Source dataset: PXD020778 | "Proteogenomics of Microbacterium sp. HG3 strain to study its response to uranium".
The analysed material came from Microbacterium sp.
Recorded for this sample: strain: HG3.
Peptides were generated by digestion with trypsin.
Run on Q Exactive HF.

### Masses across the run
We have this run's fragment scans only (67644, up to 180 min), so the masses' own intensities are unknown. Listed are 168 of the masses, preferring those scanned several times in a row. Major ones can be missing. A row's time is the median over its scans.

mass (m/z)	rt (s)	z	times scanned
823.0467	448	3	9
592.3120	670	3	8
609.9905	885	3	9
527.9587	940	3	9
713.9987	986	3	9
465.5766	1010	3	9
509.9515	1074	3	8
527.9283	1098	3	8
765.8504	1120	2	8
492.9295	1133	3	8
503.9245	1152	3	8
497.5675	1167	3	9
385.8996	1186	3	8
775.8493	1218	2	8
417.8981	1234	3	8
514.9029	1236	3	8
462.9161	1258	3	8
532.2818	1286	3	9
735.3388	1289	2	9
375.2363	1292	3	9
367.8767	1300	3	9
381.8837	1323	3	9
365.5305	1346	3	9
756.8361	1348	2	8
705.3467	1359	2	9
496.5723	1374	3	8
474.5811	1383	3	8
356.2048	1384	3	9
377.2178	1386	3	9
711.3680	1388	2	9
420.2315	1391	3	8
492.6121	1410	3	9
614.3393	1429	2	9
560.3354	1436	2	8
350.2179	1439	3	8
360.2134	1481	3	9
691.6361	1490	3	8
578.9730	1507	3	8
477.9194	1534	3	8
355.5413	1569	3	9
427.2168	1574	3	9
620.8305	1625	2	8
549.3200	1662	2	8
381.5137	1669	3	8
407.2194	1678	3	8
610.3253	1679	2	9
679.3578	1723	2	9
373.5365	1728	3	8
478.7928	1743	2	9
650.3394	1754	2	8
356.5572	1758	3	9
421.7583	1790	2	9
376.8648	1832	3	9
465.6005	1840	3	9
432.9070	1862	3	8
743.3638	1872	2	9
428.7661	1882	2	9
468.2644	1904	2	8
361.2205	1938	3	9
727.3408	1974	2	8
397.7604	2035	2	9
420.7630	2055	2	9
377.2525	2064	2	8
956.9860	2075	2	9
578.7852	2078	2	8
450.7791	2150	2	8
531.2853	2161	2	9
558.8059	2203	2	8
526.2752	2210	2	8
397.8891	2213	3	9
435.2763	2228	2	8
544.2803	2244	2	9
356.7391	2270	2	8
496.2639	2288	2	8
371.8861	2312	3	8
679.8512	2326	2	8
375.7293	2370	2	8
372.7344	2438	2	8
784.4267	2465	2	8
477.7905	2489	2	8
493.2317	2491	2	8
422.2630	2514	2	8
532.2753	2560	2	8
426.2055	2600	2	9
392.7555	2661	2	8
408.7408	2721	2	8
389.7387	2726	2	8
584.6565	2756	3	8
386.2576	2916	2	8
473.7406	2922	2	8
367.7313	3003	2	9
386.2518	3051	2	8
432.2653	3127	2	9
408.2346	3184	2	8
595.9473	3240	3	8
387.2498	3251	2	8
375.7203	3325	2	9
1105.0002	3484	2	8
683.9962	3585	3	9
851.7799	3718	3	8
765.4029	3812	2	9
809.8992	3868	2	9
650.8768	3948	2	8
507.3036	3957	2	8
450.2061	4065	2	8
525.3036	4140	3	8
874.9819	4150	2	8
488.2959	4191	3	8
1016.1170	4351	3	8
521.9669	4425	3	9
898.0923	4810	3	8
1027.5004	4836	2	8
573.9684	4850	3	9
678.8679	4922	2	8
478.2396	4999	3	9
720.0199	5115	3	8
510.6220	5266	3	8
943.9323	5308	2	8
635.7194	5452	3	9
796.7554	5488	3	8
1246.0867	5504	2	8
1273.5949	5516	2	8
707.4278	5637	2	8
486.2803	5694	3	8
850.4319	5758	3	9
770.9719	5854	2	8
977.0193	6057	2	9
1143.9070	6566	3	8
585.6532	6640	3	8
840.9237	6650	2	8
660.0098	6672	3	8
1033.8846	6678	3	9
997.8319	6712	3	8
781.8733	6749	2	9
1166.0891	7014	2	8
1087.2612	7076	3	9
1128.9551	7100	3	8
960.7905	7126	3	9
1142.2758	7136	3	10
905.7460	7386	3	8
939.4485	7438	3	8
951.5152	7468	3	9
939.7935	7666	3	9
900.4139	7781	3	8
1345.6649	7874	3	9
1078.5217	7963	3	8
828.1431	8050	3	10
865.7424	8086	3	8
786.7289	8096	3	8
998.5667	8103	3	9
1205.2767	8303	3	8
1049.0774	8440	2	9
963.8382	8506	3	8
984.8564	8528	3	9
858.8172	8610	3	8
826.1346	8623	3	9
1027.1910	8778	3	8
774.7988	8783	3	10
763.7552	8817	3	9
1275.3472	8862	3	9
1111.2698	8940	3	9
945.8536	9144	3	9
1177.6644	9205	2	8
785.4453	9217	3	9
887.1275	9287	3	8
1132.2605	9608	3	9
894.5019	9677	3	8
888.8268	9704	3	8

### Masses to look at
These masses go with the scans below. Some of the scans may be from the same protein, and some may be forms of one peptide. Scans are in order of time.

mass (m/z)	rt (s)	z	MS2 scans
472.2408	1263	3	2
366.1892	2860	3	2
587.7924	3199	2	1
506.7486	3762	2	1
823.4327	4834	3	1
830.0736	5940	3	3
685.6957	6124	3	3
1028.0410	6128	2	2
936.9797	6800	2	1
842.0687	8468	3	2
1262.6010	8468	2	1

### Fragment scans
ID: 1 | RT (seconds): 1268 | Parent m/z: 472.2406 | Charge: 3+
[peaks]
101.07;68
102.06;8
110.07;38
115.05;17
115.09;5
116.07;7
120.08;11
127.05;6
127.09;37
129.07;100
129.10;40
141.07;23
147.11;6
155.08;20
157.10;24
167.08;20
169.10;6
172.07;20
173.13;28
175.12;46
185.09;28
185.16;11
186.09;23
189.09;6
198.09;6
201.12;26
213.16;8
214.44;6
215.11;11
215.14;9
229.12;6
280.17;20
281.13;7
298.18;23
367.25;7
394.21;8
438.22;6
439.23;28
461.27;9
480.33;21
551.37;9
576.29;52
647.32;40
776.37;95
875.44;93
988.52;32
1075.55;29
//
Assignments: 175.12 [y1]; 439.23 [y3]; 576.29 [y4]; 647.32 [y5]; 776.37 [y6]; 875.44 [y7]; 438.22 [y7²⁺]; 988.52 [y8]; 1075.55 [y9]; 129.07 [b2]; 186.09 [b3]; 101.07 [a2]; 115.05 [internal GG]; 127.09 [internal GP-CO]; 155.08 [internal GP]; 157.10 [internal PS-CO]; 167.08 [internal PS-H2O]; 172.07 [internal GGG]; 173.13 [internal SL-CO]; 185.09 [internal PS]; 185.16 [internal LV-CO]; 201.12 [internal SL]; 213.16 [internal LV]; 229.12 [internal VE]; 280.17 [internal PSL-H2O]; 298.18 [internal PSL]; 102.06 [imm E]; 110.07 [imm H]
Match: AGGGPSLVEAHTYR
Estimated confidence: 99%

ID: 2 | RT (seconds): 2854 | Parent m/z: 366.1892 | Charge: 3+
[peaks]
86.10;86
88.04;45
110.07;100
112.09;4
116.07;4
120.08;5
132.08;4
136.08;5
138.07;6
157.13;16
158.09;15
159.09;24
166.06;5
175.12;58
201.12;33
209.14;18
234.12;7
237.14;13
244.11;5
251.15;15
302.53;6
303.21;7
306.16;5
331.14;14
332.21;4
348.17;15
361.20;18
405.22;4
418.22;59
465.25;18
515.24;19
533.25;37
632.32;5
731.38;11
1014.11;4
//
Assignments: 175.12 [y1]; 361.20 [y2]; 418.22 [y3]; 533.25 [y4]; 632.32 [y5]; 731.38 [y6]; 465.25 [b4]; 158.09 [y1-NH3]; 515.24 [y4-H2O]; 348.17 [b3-H2O]; 88.04 [a1]; 201.12 [a2]; 209.14 [internal HV-CO]; 237.14 [internal HV]; 244.11 [internal GW]; 251.15 [internal LH]; 86.10 [imm L/I]; 110.07 [imm H]; 112.09 [imm R-NH3]; 159.09 [imm W]
Match: DLHVVDGWR
Estimated confidence: 99%

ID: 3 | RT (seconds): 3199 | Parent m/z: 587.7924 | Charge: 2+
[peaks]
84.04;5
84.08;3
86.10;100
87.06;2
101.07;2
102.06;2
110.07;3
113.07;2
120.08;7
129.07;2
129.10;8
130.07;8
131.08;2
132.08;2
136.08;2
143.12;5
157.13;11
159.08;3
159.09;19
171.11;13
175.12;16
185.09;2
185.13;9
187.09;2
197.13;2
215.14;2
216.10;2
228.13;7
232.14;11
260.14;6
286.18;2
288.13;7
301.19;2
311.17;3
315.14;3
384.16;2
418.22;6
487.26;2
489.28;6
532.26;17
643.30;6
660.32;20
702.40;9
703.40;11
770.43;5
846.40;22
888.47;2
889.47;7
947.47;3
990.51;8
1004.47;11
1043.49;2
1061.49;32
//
Assignments: 175.12 [y1]; 232.14 [y2]; 418.22 [y3]; 532.26 [y4]; 660.32 [y5]; 846.40 [y6]; 1004.47 [y8]; 1061.49 [y9]; 171.11 [b2]; 228.13 [b3]; 643.30 [y5-NH3]; 1043.49 [y9-H2O]; 311.17 [b4-H2O]; 143.12 [a2]; 131.08 [internal GT-CO]; 159.08 [internal GT]; 216.10 [internal GGT]; 260.14 [internal TW-CO]; 288.13 [internal TW]; 315.14 [internal WQ]; 84.04 [imm Q-NH3]; 86.10 [imm L/I]; 87.06 [imm N]; 101.07 [imm Q]; 159.09 [imm W]
Match: IGGTWQNWGR
Estimated confidence: 99%
Probable second peptide in the scan: LATWNVNSIR (2+, m/z 587.32): 185.13 [b2]; 286.18 [b3]; 489.28 [y4]; 702.40 [y6]; 888.47 [y7]

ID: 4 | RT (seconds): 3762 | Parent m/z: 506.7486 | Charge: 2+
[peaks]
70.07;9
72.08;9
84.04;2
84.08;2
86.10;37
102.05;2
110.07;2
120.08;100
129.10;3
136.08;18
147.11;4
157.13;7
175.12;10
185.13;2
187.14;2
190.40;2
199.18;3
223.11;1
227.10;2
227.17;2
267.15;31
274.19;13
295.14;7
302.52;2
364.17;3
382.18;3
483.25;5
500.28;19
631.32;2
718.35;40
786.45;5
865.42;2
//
Assignments: 175.12 [y1]; 274.19 [y2]; 500.28 [y4]; 631.32 [y5]; 718.35 [y6]; 865.42 [y7]; 295.14 [b2]; 382.18 [b3]; 483.25 [y4-NH3]; 364.17 [b3-H2O]; 267.15 [a2]; 70.07 [imm P]; 72.08 [imm V]; 84.04 [imm E-H2O]; 102.05 [imm E]; 120.08 [imm F]
Match: FFSMPEVR
Estimated confidence: 99%

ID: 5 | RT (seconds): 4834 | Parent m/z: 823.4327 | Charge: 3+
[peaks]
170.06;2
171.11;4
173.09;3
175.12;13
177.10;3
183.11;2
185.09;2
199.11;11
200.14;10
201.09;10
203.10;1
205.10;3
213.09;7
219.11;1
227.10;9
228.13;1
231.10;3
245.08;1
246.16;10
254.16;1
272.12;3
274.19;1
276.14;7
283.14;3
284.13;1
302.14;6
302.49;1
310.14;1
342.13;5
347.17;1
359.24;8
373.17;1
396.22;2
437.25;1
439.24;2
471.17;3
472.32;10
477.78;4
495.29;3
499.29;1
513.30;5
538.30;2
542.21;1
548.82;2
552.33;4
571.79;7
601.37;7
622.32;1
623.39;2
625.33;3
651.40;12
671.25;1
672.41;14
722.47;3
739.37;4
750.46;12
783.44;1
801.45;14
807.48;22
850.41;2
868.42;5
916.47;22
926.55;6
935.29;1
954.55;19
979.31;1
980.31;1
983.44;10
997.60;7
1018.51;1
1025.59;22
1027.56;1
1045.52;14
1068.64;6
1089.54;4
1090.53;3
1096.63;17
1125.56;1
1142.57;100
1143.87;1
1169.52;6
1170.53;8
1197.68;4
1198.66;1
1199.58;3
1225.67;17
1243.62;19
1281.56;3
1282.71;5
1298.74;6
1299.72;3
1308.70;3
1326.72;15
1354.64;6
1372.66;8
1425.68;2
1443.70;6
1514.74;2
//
Assignments: 175.12 [y1]; 246.16 [y2]; 359.24 [y3]; 472.32 [y4]; 601.37 [y5]; 672.41 [y6]; 801.45 [y7]; 916.47 [y8]; 1045.52 [y9]; 1142.57 [y10]; 571.79 [y10²⁺]; 1243.62 [y11]; 622.32 [y11²⁺]; 1372.66 [y12]; 1443.70 [y13]; 1514.74 [y14]; 254.16 [b2]; 439.24 [b4]; 552.33 [b5]; 651.40 [b6]; 750.46 [b7]; 807.48 [b8]; 954.55 [b9]; 477.78 [b9²⁺]; 1025.59 [b10]; 513.30 [b10²⁺]; 1096.63 [b11]; 548.82 [b11²⁺]; 1225.67 [b12]; 1326.72 [b13]; 783.44 [y7-H2O]; 1125.56 [y10-NH3]; 1354.64 [y12-H2O]; 1425.68 [y13-H2O]; 1308.70 [b13-H2O]; 722.47 [a7]; 997.60 [a10]; 1068.64 [a11]; 1197.68 [a12]; 171.11 [internal TP-CO]; 173.09 [internal AE-CO]; 177.10 [internal GF-CO]; 199.11 [internal TP]; 201.09 [internal AE]; 203.10 [internal ET-CO]; 205.10 [internal GF]; 213.09 [internal ET-H2O]; 219.11 [internal FA]; 227.10 [internal PE]; 231.10 [internal ET]; 245.08 [internal ED]; 272.12 [internal AAE]; 276.14 [internal GFA]; 283.14 [internal PGQ]; 284.13 [internal AET-H2O]; 302.14 [internal AET]; 342.13 [internal PED]; 347.17 [internal GFAA]; 373.17 [internal AAET]; 396.22 [internal PGQL]; 471.17 [internal PEDE]; 495.29 [internal PGQLV]; 542.21 [internal PEDEA]
Match: RPGQLVVGFAAETPEDEAELLAR
Estimated confidence: 99%

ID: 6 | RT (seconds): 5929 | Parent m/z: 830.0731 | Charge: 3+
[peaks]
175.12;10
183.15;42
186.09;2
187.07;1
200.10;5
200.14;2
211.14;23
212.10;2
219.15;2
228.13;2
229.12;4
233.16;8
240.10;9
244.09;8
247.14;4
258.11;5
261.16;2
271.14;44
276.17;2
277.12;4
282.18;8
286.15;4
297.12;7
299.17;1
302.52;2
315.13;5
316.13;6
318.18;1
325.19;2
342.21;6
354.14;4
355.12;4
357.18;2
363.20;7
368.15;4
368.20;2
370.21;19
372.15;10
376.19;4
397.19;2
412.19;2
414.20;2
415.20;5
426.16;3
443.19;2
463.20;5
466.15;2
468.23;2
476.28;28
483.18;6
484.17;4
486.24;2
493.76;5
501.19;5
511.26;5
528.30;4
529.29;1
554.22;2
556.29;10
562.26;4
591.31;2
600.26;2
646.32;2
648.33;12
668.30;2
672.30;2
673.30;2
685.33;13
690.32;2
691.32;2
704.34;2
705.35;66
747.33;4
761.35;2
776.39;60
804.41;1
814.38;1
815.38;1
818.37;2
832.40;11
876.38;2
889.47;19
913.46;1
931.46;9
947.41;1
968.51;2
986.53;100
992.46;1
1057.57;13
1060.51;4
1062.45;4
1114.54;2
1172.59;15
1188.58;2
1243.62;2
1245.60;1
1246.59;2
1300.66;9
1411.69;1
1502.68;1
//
Assignments: 175.12 [y1]; 276.17 [y2]; 363.20 [y3]; 476.28 [y4]; 591.31 [y5]; 648.33 [y6]; 705.35 [y7]; 776.39 [y8]; 889.47 [y9]; 986.53 [y10]; 493.76 [y10²⁺]; 1057.57 [y11]; 529.29 [y11²⁺]; 1172.59 [y12]; 1243.62 [y13]; 1300.66 [y14]; 271.14 [b3]; 370.21 [b4]; 556.29 [b5]; 685.33 [b6]; 832.40 [b7]; 931.46 [b8]; 1060.51 [b9]; 1188.58 [b10]; 1245.60 [b11]; 1502.68 [b14]; 968.51 [y10-H2O]; 1411.69 [y15-NH3]; 668.30 [b6-NH3]; 814.38 [b7-H2O]; 913.46 [b8-H2O]; 342.21 [a4]; 804.41 [a7]; 183.15 [internal PL-CO]; 186.09 [internal QG]; 187.07 [internal AD]; 200.10 [internal AQ]; 200.14 [internal QV-CO]; 211.14 [internal PL]; 219.15 [internal FV-CO]; 228.13 [internal QV]; 229.12 [internal VE]; 240.10 [internal EQ-H2O]; 244.09 [internal GAD]; 247.14 [internal FV]; 258.11 [internal EQ]; 277.12 [internal EF]; 282.18 [internal APL]; 286.15 [internal VW]; 297.12 [internal EQG-H2O]; 299.17 [internal AQV]; 315.13 [internal EQG]; 316.13 [internal WE]; 372.15 [internal QGAD]; 376.19 [internal EFV]; 397.19 [internal VWE-H2O]; 415.20 [internal VWE]; 463.20 [internal WEF]; 562.26 [internal VWEF]; 815.38 [b7-H2O iso1]; 1246.59 [b11 iso1]
Match: AAQVWEFVEQGADAPLAGGDLSTR
Estimated confidence: 99%

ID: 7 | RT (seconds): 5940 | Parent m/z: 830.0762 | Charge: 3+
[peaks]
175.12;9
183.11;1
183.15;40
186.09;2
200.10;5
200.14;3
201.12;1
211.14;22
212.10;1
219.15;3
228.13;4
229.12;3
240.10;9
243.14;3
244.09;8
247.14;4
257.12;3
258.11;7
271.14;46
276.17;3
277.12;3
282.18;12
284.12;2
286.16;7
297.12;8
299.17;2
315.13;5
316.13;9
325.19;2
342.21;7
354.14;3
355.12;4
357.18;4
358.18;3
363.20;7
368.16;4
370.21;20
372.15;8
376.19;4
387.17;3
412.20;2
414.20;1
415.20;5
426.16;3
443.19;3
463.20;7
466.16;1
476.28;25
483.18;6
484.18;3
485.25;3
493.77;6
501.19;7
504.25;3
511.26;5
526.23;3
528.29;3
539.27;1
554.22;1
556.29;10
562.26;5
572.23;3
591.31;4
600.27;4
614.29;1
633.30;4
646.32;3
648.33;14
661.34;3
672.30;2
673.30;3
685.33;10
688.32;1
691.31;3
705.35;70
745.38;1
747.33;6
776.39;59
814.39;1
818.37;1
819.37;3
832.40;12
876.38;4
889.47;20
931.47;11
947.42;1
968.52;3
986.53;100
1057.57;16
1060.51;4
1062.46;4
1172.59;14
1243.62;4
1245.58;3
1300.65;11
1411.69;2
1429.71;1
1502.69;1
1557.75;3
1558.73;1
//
Same precursor as scan 6 and at about the same time. Shared peaks include that scan's y8, y9, y10, y10²⁺, y11, y12, y13 and y14.
Assignments: 175.12 [y1]; 276.17 [y2]; 363.20 [y3]; 476.28 [y4]; 591.31 [y5]; 648.33 [y6]; 705.35 [y7]; 776.39 [y8]; 889.47 [y9]; 986.53 [y10]; 493.77 [y10²⁺]; 1057.57 [y11]; 1172.59 [y12]; 1243.62 [y13]; 1300.65 [y14]; 1557.75 [y16]; 271.14 [b3]; 370.21 [b4]; 556.29 [b5]; 685.33 [b6]; 832.40 [b7]; 931.47 [b8]; 1060.51 [b9]; 1245.58 [b11]; 1502.69 [b14]; 688.32 [y7-NH3]; 968.52 [y10-H2O]; 1411.69 [y15-NH3]; 814.39 [b7-H2O]; 243.14 [a3]; 342.21 [a4]; 528.29 [a5]; 183.11 [internal LS-H2O]; 183.15 [internal PL-CO]; 186.09 [internal QG]; 200.10 [internal AQ]; 200.14 [internal QV-CO]; 201.12 [internal LS]; 211.14 [internal PL]; 219.15 [internal FV-CO]; 228.13 [internal QV]; 229.12 [internal VE]; 240.10 [internal EQ-H2O]; 244.09 [internal GAD]; 247.14 [internal FV]; 257.12 [internal QGA]; 258.11 [internal EQ]; 277.12 [internal EF]; 282.18 [internal APL]; 284.12 [internal DAP]; 286.16 [internal VW]; 297.12 [internal EQG-H2O]; 299.17 [internal AQV]; 315.13 [internal EQG]; 316.13 [internal WE]; 358.18 [internal EFV-H2O]; 372.15 [internal QGAD]; 376.19 [internal EFV]; 415.20 [internal VWE]; 463.20 [internal WEF]; 504.25 [internal FVEQ]; 562.26 [internal VWEF]
Match: AAQVWEFVEQGADAPLAGGDLSTR
Estimated confidence: 99%

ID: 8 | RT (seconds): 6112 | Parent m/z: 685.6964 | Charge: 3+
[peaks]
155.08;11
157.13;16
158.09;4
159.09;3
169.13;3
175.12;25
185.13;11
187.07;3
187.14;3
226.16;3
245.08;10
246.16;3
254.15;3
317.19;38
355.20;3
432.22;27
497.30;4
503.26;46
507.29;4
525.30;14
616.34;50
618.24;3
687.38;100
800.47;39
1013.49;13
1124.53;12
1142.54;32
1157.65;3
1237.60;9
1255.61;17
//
Assignments: 175.12 [y1]; 246.16 [y2]; 317.19 [y3]; 432.22 [y4]; 503.26 [y5]; 616.34 [y6]; 687.38 [y7]; 800.47 [y8]; 155.08 [b2]; 254.15 [b3]; 355.20 [b4]; 525.30 [b6]; 1013.49 [b12]; 1142.54 [b13]; 1255.61 [b14]; 158.09 [y1-NH3]; 507.29 [b6-H2O]; 1124.53 [b13-H2O]; 1237.60 [b14-H2O]; 226.16 [a3]; 157.13 [internal IA-CO]; 185.13 [internal IA]; 187.07 [internal AD]; 245.08 [internal DE]
Match: GPVTGIGSASADELIAIADAAR
Estimated confidence: 99%

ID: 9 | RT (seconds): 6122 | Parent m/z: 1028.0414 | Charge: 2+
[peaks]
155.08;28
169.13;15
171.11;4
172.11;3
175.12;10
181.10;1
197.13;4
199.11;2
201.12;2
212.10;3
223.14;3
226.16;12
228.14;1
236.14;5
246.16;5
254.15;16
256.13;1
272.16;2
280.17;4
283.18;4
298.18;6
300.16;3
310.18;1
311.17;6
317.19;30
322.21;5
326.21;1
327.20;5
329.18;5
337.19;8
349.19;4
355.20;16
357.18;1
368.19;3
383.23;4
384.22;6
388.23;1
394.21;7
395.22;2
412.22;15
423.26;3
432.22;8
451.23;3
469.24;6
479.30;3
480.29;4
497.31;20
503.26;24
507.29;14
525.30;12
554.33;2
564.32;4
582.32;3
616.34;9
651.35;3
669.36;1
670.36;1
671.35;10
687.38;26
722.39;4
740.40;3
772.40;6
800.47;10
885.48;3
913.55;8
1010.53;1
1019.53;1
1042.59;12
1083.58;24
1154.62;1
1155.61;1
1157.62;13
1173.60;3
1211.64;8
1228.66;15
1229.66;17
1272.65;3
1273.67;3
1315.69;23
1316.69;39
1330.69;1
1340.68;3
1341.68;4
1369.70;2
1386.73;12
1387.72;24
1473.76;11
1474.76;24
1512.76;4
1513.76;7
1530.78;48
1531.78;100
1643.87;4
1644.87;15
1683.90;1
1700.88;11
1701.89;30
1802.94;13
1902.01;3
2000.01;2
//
The same neutral mass as scan 8, in a different charge state and at about the same time. Recurring here: scan 8's y1, y2, y3, y4, y5, y6, y7 and y8.
Assignments: 175.12 [y1]; 246.16 [y2]; 317.19 [y3]; 432.22 [y4]; 503.26 [y5]; 616.34 [y6]; 687.38 [y7]; 800.47 [y8]; 913.55 [y9]; 1042.59 [y10]; 1157.62 [y11]; 1228.66 [y12]; 1315.69 [y13]; 1386.73 [y14]; 1473.76 [y15]; 1530.78 [y16]; 1643.87 [y17]; 1700.88 [y18]; 155.08 [b2]; 254.15 [b3]; 355.20 [b4]; 412.22 [b5]; 525.30 [b6]; 582.32 [b7]; 669.36 [b8]; 740.40 [b9]; 670.36 [y7-NH3]; 1211.64 [y12-NH3]; 1369.70 [y14-NH3]; 1512.76 [y16-H2O]; 1513.76 [y16-NH3]; 236.14 [b3-H2O]; 337.19 [b4-H2O]; 394.21 [b5-H2O]; 507.29 [b6-H2O]; 564.32 [b7-H2O]; 651.35 [b8-H2O]; 722.39 [b9-H2O]; 226.16 [a3]; 327.20 [a4]; 384.22 [a5]; 497.31 [a6]; 554.33 [a7]; 1019.53 [parent-NH3²⁺]; 169.13 [internal PV-CO]; 171.11 [internal GI]; 197.13 [internal PV]; 201.12 [internal VT]; 228.14 [internal GIG]; 272.16 [internal TGI]; 280.17 [internal PVT-H2O]; 298.18 [internal PVT]; 300.16 [internal IAD]; 329.18 [internal TGIG]; 1229.66 [y12 iso1]
Match: GPVTGIGSASADELIAIADAAR
Estimated confidence: 99%

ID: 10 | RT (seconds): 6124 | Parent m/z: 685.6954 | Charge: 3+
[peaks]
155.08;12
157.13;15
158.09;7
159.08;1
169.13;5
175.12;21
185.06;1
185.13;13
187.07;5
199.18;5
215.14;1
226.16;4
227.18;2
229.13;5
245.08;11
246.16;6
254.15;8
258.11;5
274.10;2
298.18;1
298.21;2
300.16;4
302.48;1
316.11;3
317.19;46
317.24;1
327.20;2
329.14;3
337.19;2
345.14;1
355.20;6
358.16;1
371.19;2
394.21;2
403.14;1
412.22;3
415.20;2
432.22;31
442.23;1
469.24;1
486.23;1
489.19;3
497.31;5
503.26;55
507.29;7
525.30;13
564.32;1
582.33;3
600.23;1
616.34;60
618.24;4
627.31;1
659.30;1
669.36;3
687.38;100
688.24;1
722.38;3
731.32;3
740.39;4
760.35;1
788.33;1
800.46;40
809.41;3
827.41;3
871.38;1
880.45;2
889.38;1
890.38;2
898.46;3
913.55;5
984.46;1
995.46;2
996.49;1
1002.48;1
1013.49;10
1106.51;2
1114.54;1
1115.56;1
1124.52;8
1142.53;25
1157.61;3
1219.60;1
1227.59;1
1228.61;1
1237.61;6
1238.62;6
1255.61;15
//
Same precursor as scan 8 and at about the same time. The peaks in common include that scan's y1, y2, y3, y4, y5, y6, y7 and y8.
Assignments: 175.12 [y1]; 246.16 [y2]; 317.19 [y3]; 432.22 [y4]; 503.26 [y5]; 616.34 [y6]; 687.38 [y7]; 800.46 [y8]; 913.55 [y9]; 1157.61 [y11]; 155.08 [b2]; 254.15 [b3]; 355.20 [b4]; 412.22 [b5]; 525.30 [b6]; 582.33 [b7]; 669.36 [b8]; 740.39 [b9]; 898.46 [b11]; 1013.49 [b12]; 1142.53 [b13]; 1255.61 [b14]; 158.09 [y1-NH3]; 229.13 [y2-NH3]; 415.20 [y4-NH3]; 486.23 [y5-NH3]; 337.19 [b4-H2O]; 394.21 [b5-H2O]; 507.29 [b6-H2O]; 564.32 [b7-H2O]; 722.38 [b9-H2O]; 809.41 [b10-H2O]; 880.45 [b11-H2O]; 1124.52 [b13-H2O]; 1237.61 [b14-H2O]; 226.16 [a3]; 327.20 [a4]; 497.31 [a6]; 1114.54 [a13]; 157.13 [internal IA-CO]; 159.08 [internal TG]; 185.13 [internal IA]; 187.07 [internal AD]; 199.18 [internal LI-CO]; 227.18 [internal LI]; 245.08 [internal DE]; 258.11 [internal ADA]; 274.10 [internal SAD]; 298.18 [internal PVT]; 298.21 [internal LIA]; 316.11 [internal ADE]; 329.14 [internal ADAA]; 345.14 [internal ASAD]; 358.16 [internal DEL]; 371.19 [internal AIAD]; 403.14 [internal SADE]; 1238.62 [b14-H2O iso1]
Match: GPVTGIGSASADELIAIADAAR
Estimated confidence: 99%

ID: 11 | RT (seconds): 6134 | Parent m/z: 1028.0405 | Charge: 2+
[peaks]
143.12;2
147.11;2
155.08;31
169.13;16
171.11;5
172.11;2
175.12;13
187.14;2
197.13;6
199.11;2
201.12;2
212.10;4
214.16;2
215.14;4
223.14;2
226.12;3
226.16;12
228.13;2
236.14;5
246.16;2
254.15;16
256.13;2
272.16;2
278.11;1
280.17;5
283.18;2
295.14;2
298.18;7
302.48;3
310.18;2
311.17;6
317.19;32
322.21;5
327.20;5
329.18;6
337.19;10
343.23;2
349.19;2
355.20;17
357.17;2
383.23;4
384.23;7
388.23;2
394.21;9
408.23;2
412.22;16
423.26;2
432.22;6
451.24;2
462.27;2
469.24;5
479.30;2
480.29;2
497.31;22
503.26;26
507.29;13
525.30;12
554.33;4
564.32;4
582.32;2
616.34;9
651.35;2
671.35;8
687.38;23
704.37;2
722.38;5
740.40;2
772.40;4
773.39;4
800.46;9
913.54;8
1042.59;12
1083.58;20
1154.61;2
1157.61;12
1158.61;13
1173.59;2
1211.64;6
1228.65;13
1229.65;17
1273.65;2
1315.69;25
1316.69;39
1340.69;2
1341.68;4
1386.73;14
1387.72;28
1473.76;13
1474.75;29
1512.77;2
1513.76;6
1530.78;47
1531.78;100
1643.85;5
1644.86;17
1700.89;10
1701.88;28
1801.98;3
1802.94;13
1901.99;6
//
Same neutral mass as scan 8, at another charge and at about the same time. The peaks in common include that scan's y1, y2, y3, y4, y5, y6, y7 and y8.
Assignments: 175.12 [y1]; 246.16 [y2]; 317.19 [y3]; 432.22 [y4]; 503.26 [y5]; 616.34 [y6]; 687.38 [y7]; 800.46 [y8]; 913.54 [y9]; 1042.59 [y10]; 1157.61 [y11]; 1228.65 [y12]; 1315.69 [y13]; 1386.73 [y14]; 1473.76 [y15]; 1530.78 [y16]; 1643.85 [y17]; 1700.89 [y18]; 155.08 [b2]; 254.15 [b3]; 355.20 [b4]; 412.22 [b5]; 525.30 [b6]; 582.32 [b7]; 740.40 [b9]; 1211.64 [y12-NH3]; 1512.77 [y16-H2O]; 1513.76 [y16-NH3]; 236.14 [b3-H2O]; 337.19 [b4-H2O]; 394.21 [b5-H2O]; 507.29 [b6-H2O]; 564.32 [b7-H2O]; 651.35 [b8-H2O]; 722.38 [b9-H2O]; 226.16 [a3]; 327.20 [a4]; 384.23 [a5]; 497.31 [a6]; 554.33 [a7]; 143.12 [internal GI-CO]; 169.13 [internal PV-CO]; 171.11 [internal GI]; 197.13 [internal PV]; 201.12 [internal VT]; 228.13 [internal GIG]; 272.16 [internal TGI]; 280.17 [internal PVT-H2O]; 298.18 [internal PVT]; 329.18 [internal TGIG]; 1158.61 [y11 iso1]; 1229.65 [y12 iso1]; 1316.69 [y13 iso1]
Match: GPVTGIGSASADELIAIADAAR
Estimated confidence: 99%

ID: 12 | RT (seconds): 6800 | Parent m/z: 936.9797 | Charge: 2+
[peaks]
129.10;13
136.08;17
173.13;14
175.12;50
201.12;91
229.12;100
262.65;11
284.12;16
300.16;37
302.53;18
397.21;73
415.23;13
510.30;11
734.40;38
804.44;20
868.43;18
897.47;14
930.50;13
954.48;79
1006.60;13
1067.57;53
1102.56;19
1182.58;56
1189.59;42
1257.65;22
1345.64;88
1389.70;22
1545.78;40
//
Assignments: 175.12 [y1]; 734.40 [y7]; 897.47 [y8]; 954.48 [y9]; 1067.57 [y10]; 1182.58 [y11]; 1345.64 [y12]; 1545.78 [y14]; 229.12 [b2]; 415.23 [b4]; 397.21 [b4-H2O]; 510.30 [b5-H2O]; 201.12 [a2]; 136.08 [imm Y]
Match: DIVSLYDLGYGNGAFLR
Estimated confidence: 99%

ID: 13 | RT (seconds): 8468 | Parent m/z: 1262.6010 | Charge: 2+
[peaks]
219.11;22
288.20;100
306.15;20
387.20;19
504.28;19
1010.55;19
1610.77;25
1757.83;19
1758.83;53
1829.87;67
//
Assignments: 288.20 [y2]; 504.28 [y4]; 1610.77 [y14]; 1757.83 [y15]; 219.11 [b2]; 306.15 [b3]; 387.20 [b4-H2O]
Match: FASVYQAFDSLEDFESAITDLR
Estimated confidence: 90%

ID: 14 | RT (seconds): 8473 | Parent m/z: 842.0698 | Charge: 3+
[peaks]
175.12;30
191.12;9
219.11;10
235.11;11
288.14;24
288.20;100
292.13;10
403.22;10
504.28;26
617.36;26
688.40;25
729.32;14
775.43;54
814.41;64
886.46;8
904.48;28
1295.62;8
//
Same neutral mass as scan 13, in a different charge state and at about the same time. The peaks in common include scan 13's b2, y2 and y4.
Assignments: 175.12 [y1]; 288.20 [y2]; 403.22 [y3]; 504.28 [y4]; 617.36 [y5]; 688.40 [y6]; 775.43 [y7]; 904.48 [y8]; 1295.62 [y11]; 219.11 [b2]; 886.46 [y8-H2O]; 288.14 [b3-H2O]; 191.12 [a2]; 292.13 [internal YQ]
Match: FASVYQAFDSLEDFESAITDLR
Estimated confidence: 90%

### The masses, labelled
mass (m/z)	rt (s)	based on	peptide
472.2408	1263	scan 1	AGGGPSLVEAHTYR
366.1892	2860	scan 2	DLHVVDGWR
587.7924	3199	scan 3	IGGTWQNWGR
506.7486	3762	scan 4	FFSMPEVR
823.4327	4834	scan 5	RPGQLVVGFAAETPEDEAELLAR
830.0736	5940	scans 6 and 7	AAQVWEFVEQGADAPLAGGDLSTR
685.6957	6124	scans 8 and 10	GPVTGIGSASADELIAIADAAR
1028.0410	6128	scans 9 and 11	GPVTGIGSASADELIAIADAAR
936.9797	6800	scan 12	DIVSLYDLGYGNGAFLR
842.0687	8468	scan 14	FASVYQAFDSLEDFESAITDLR
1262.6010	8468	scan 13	FASVYQAFDSLEDFESAITDLR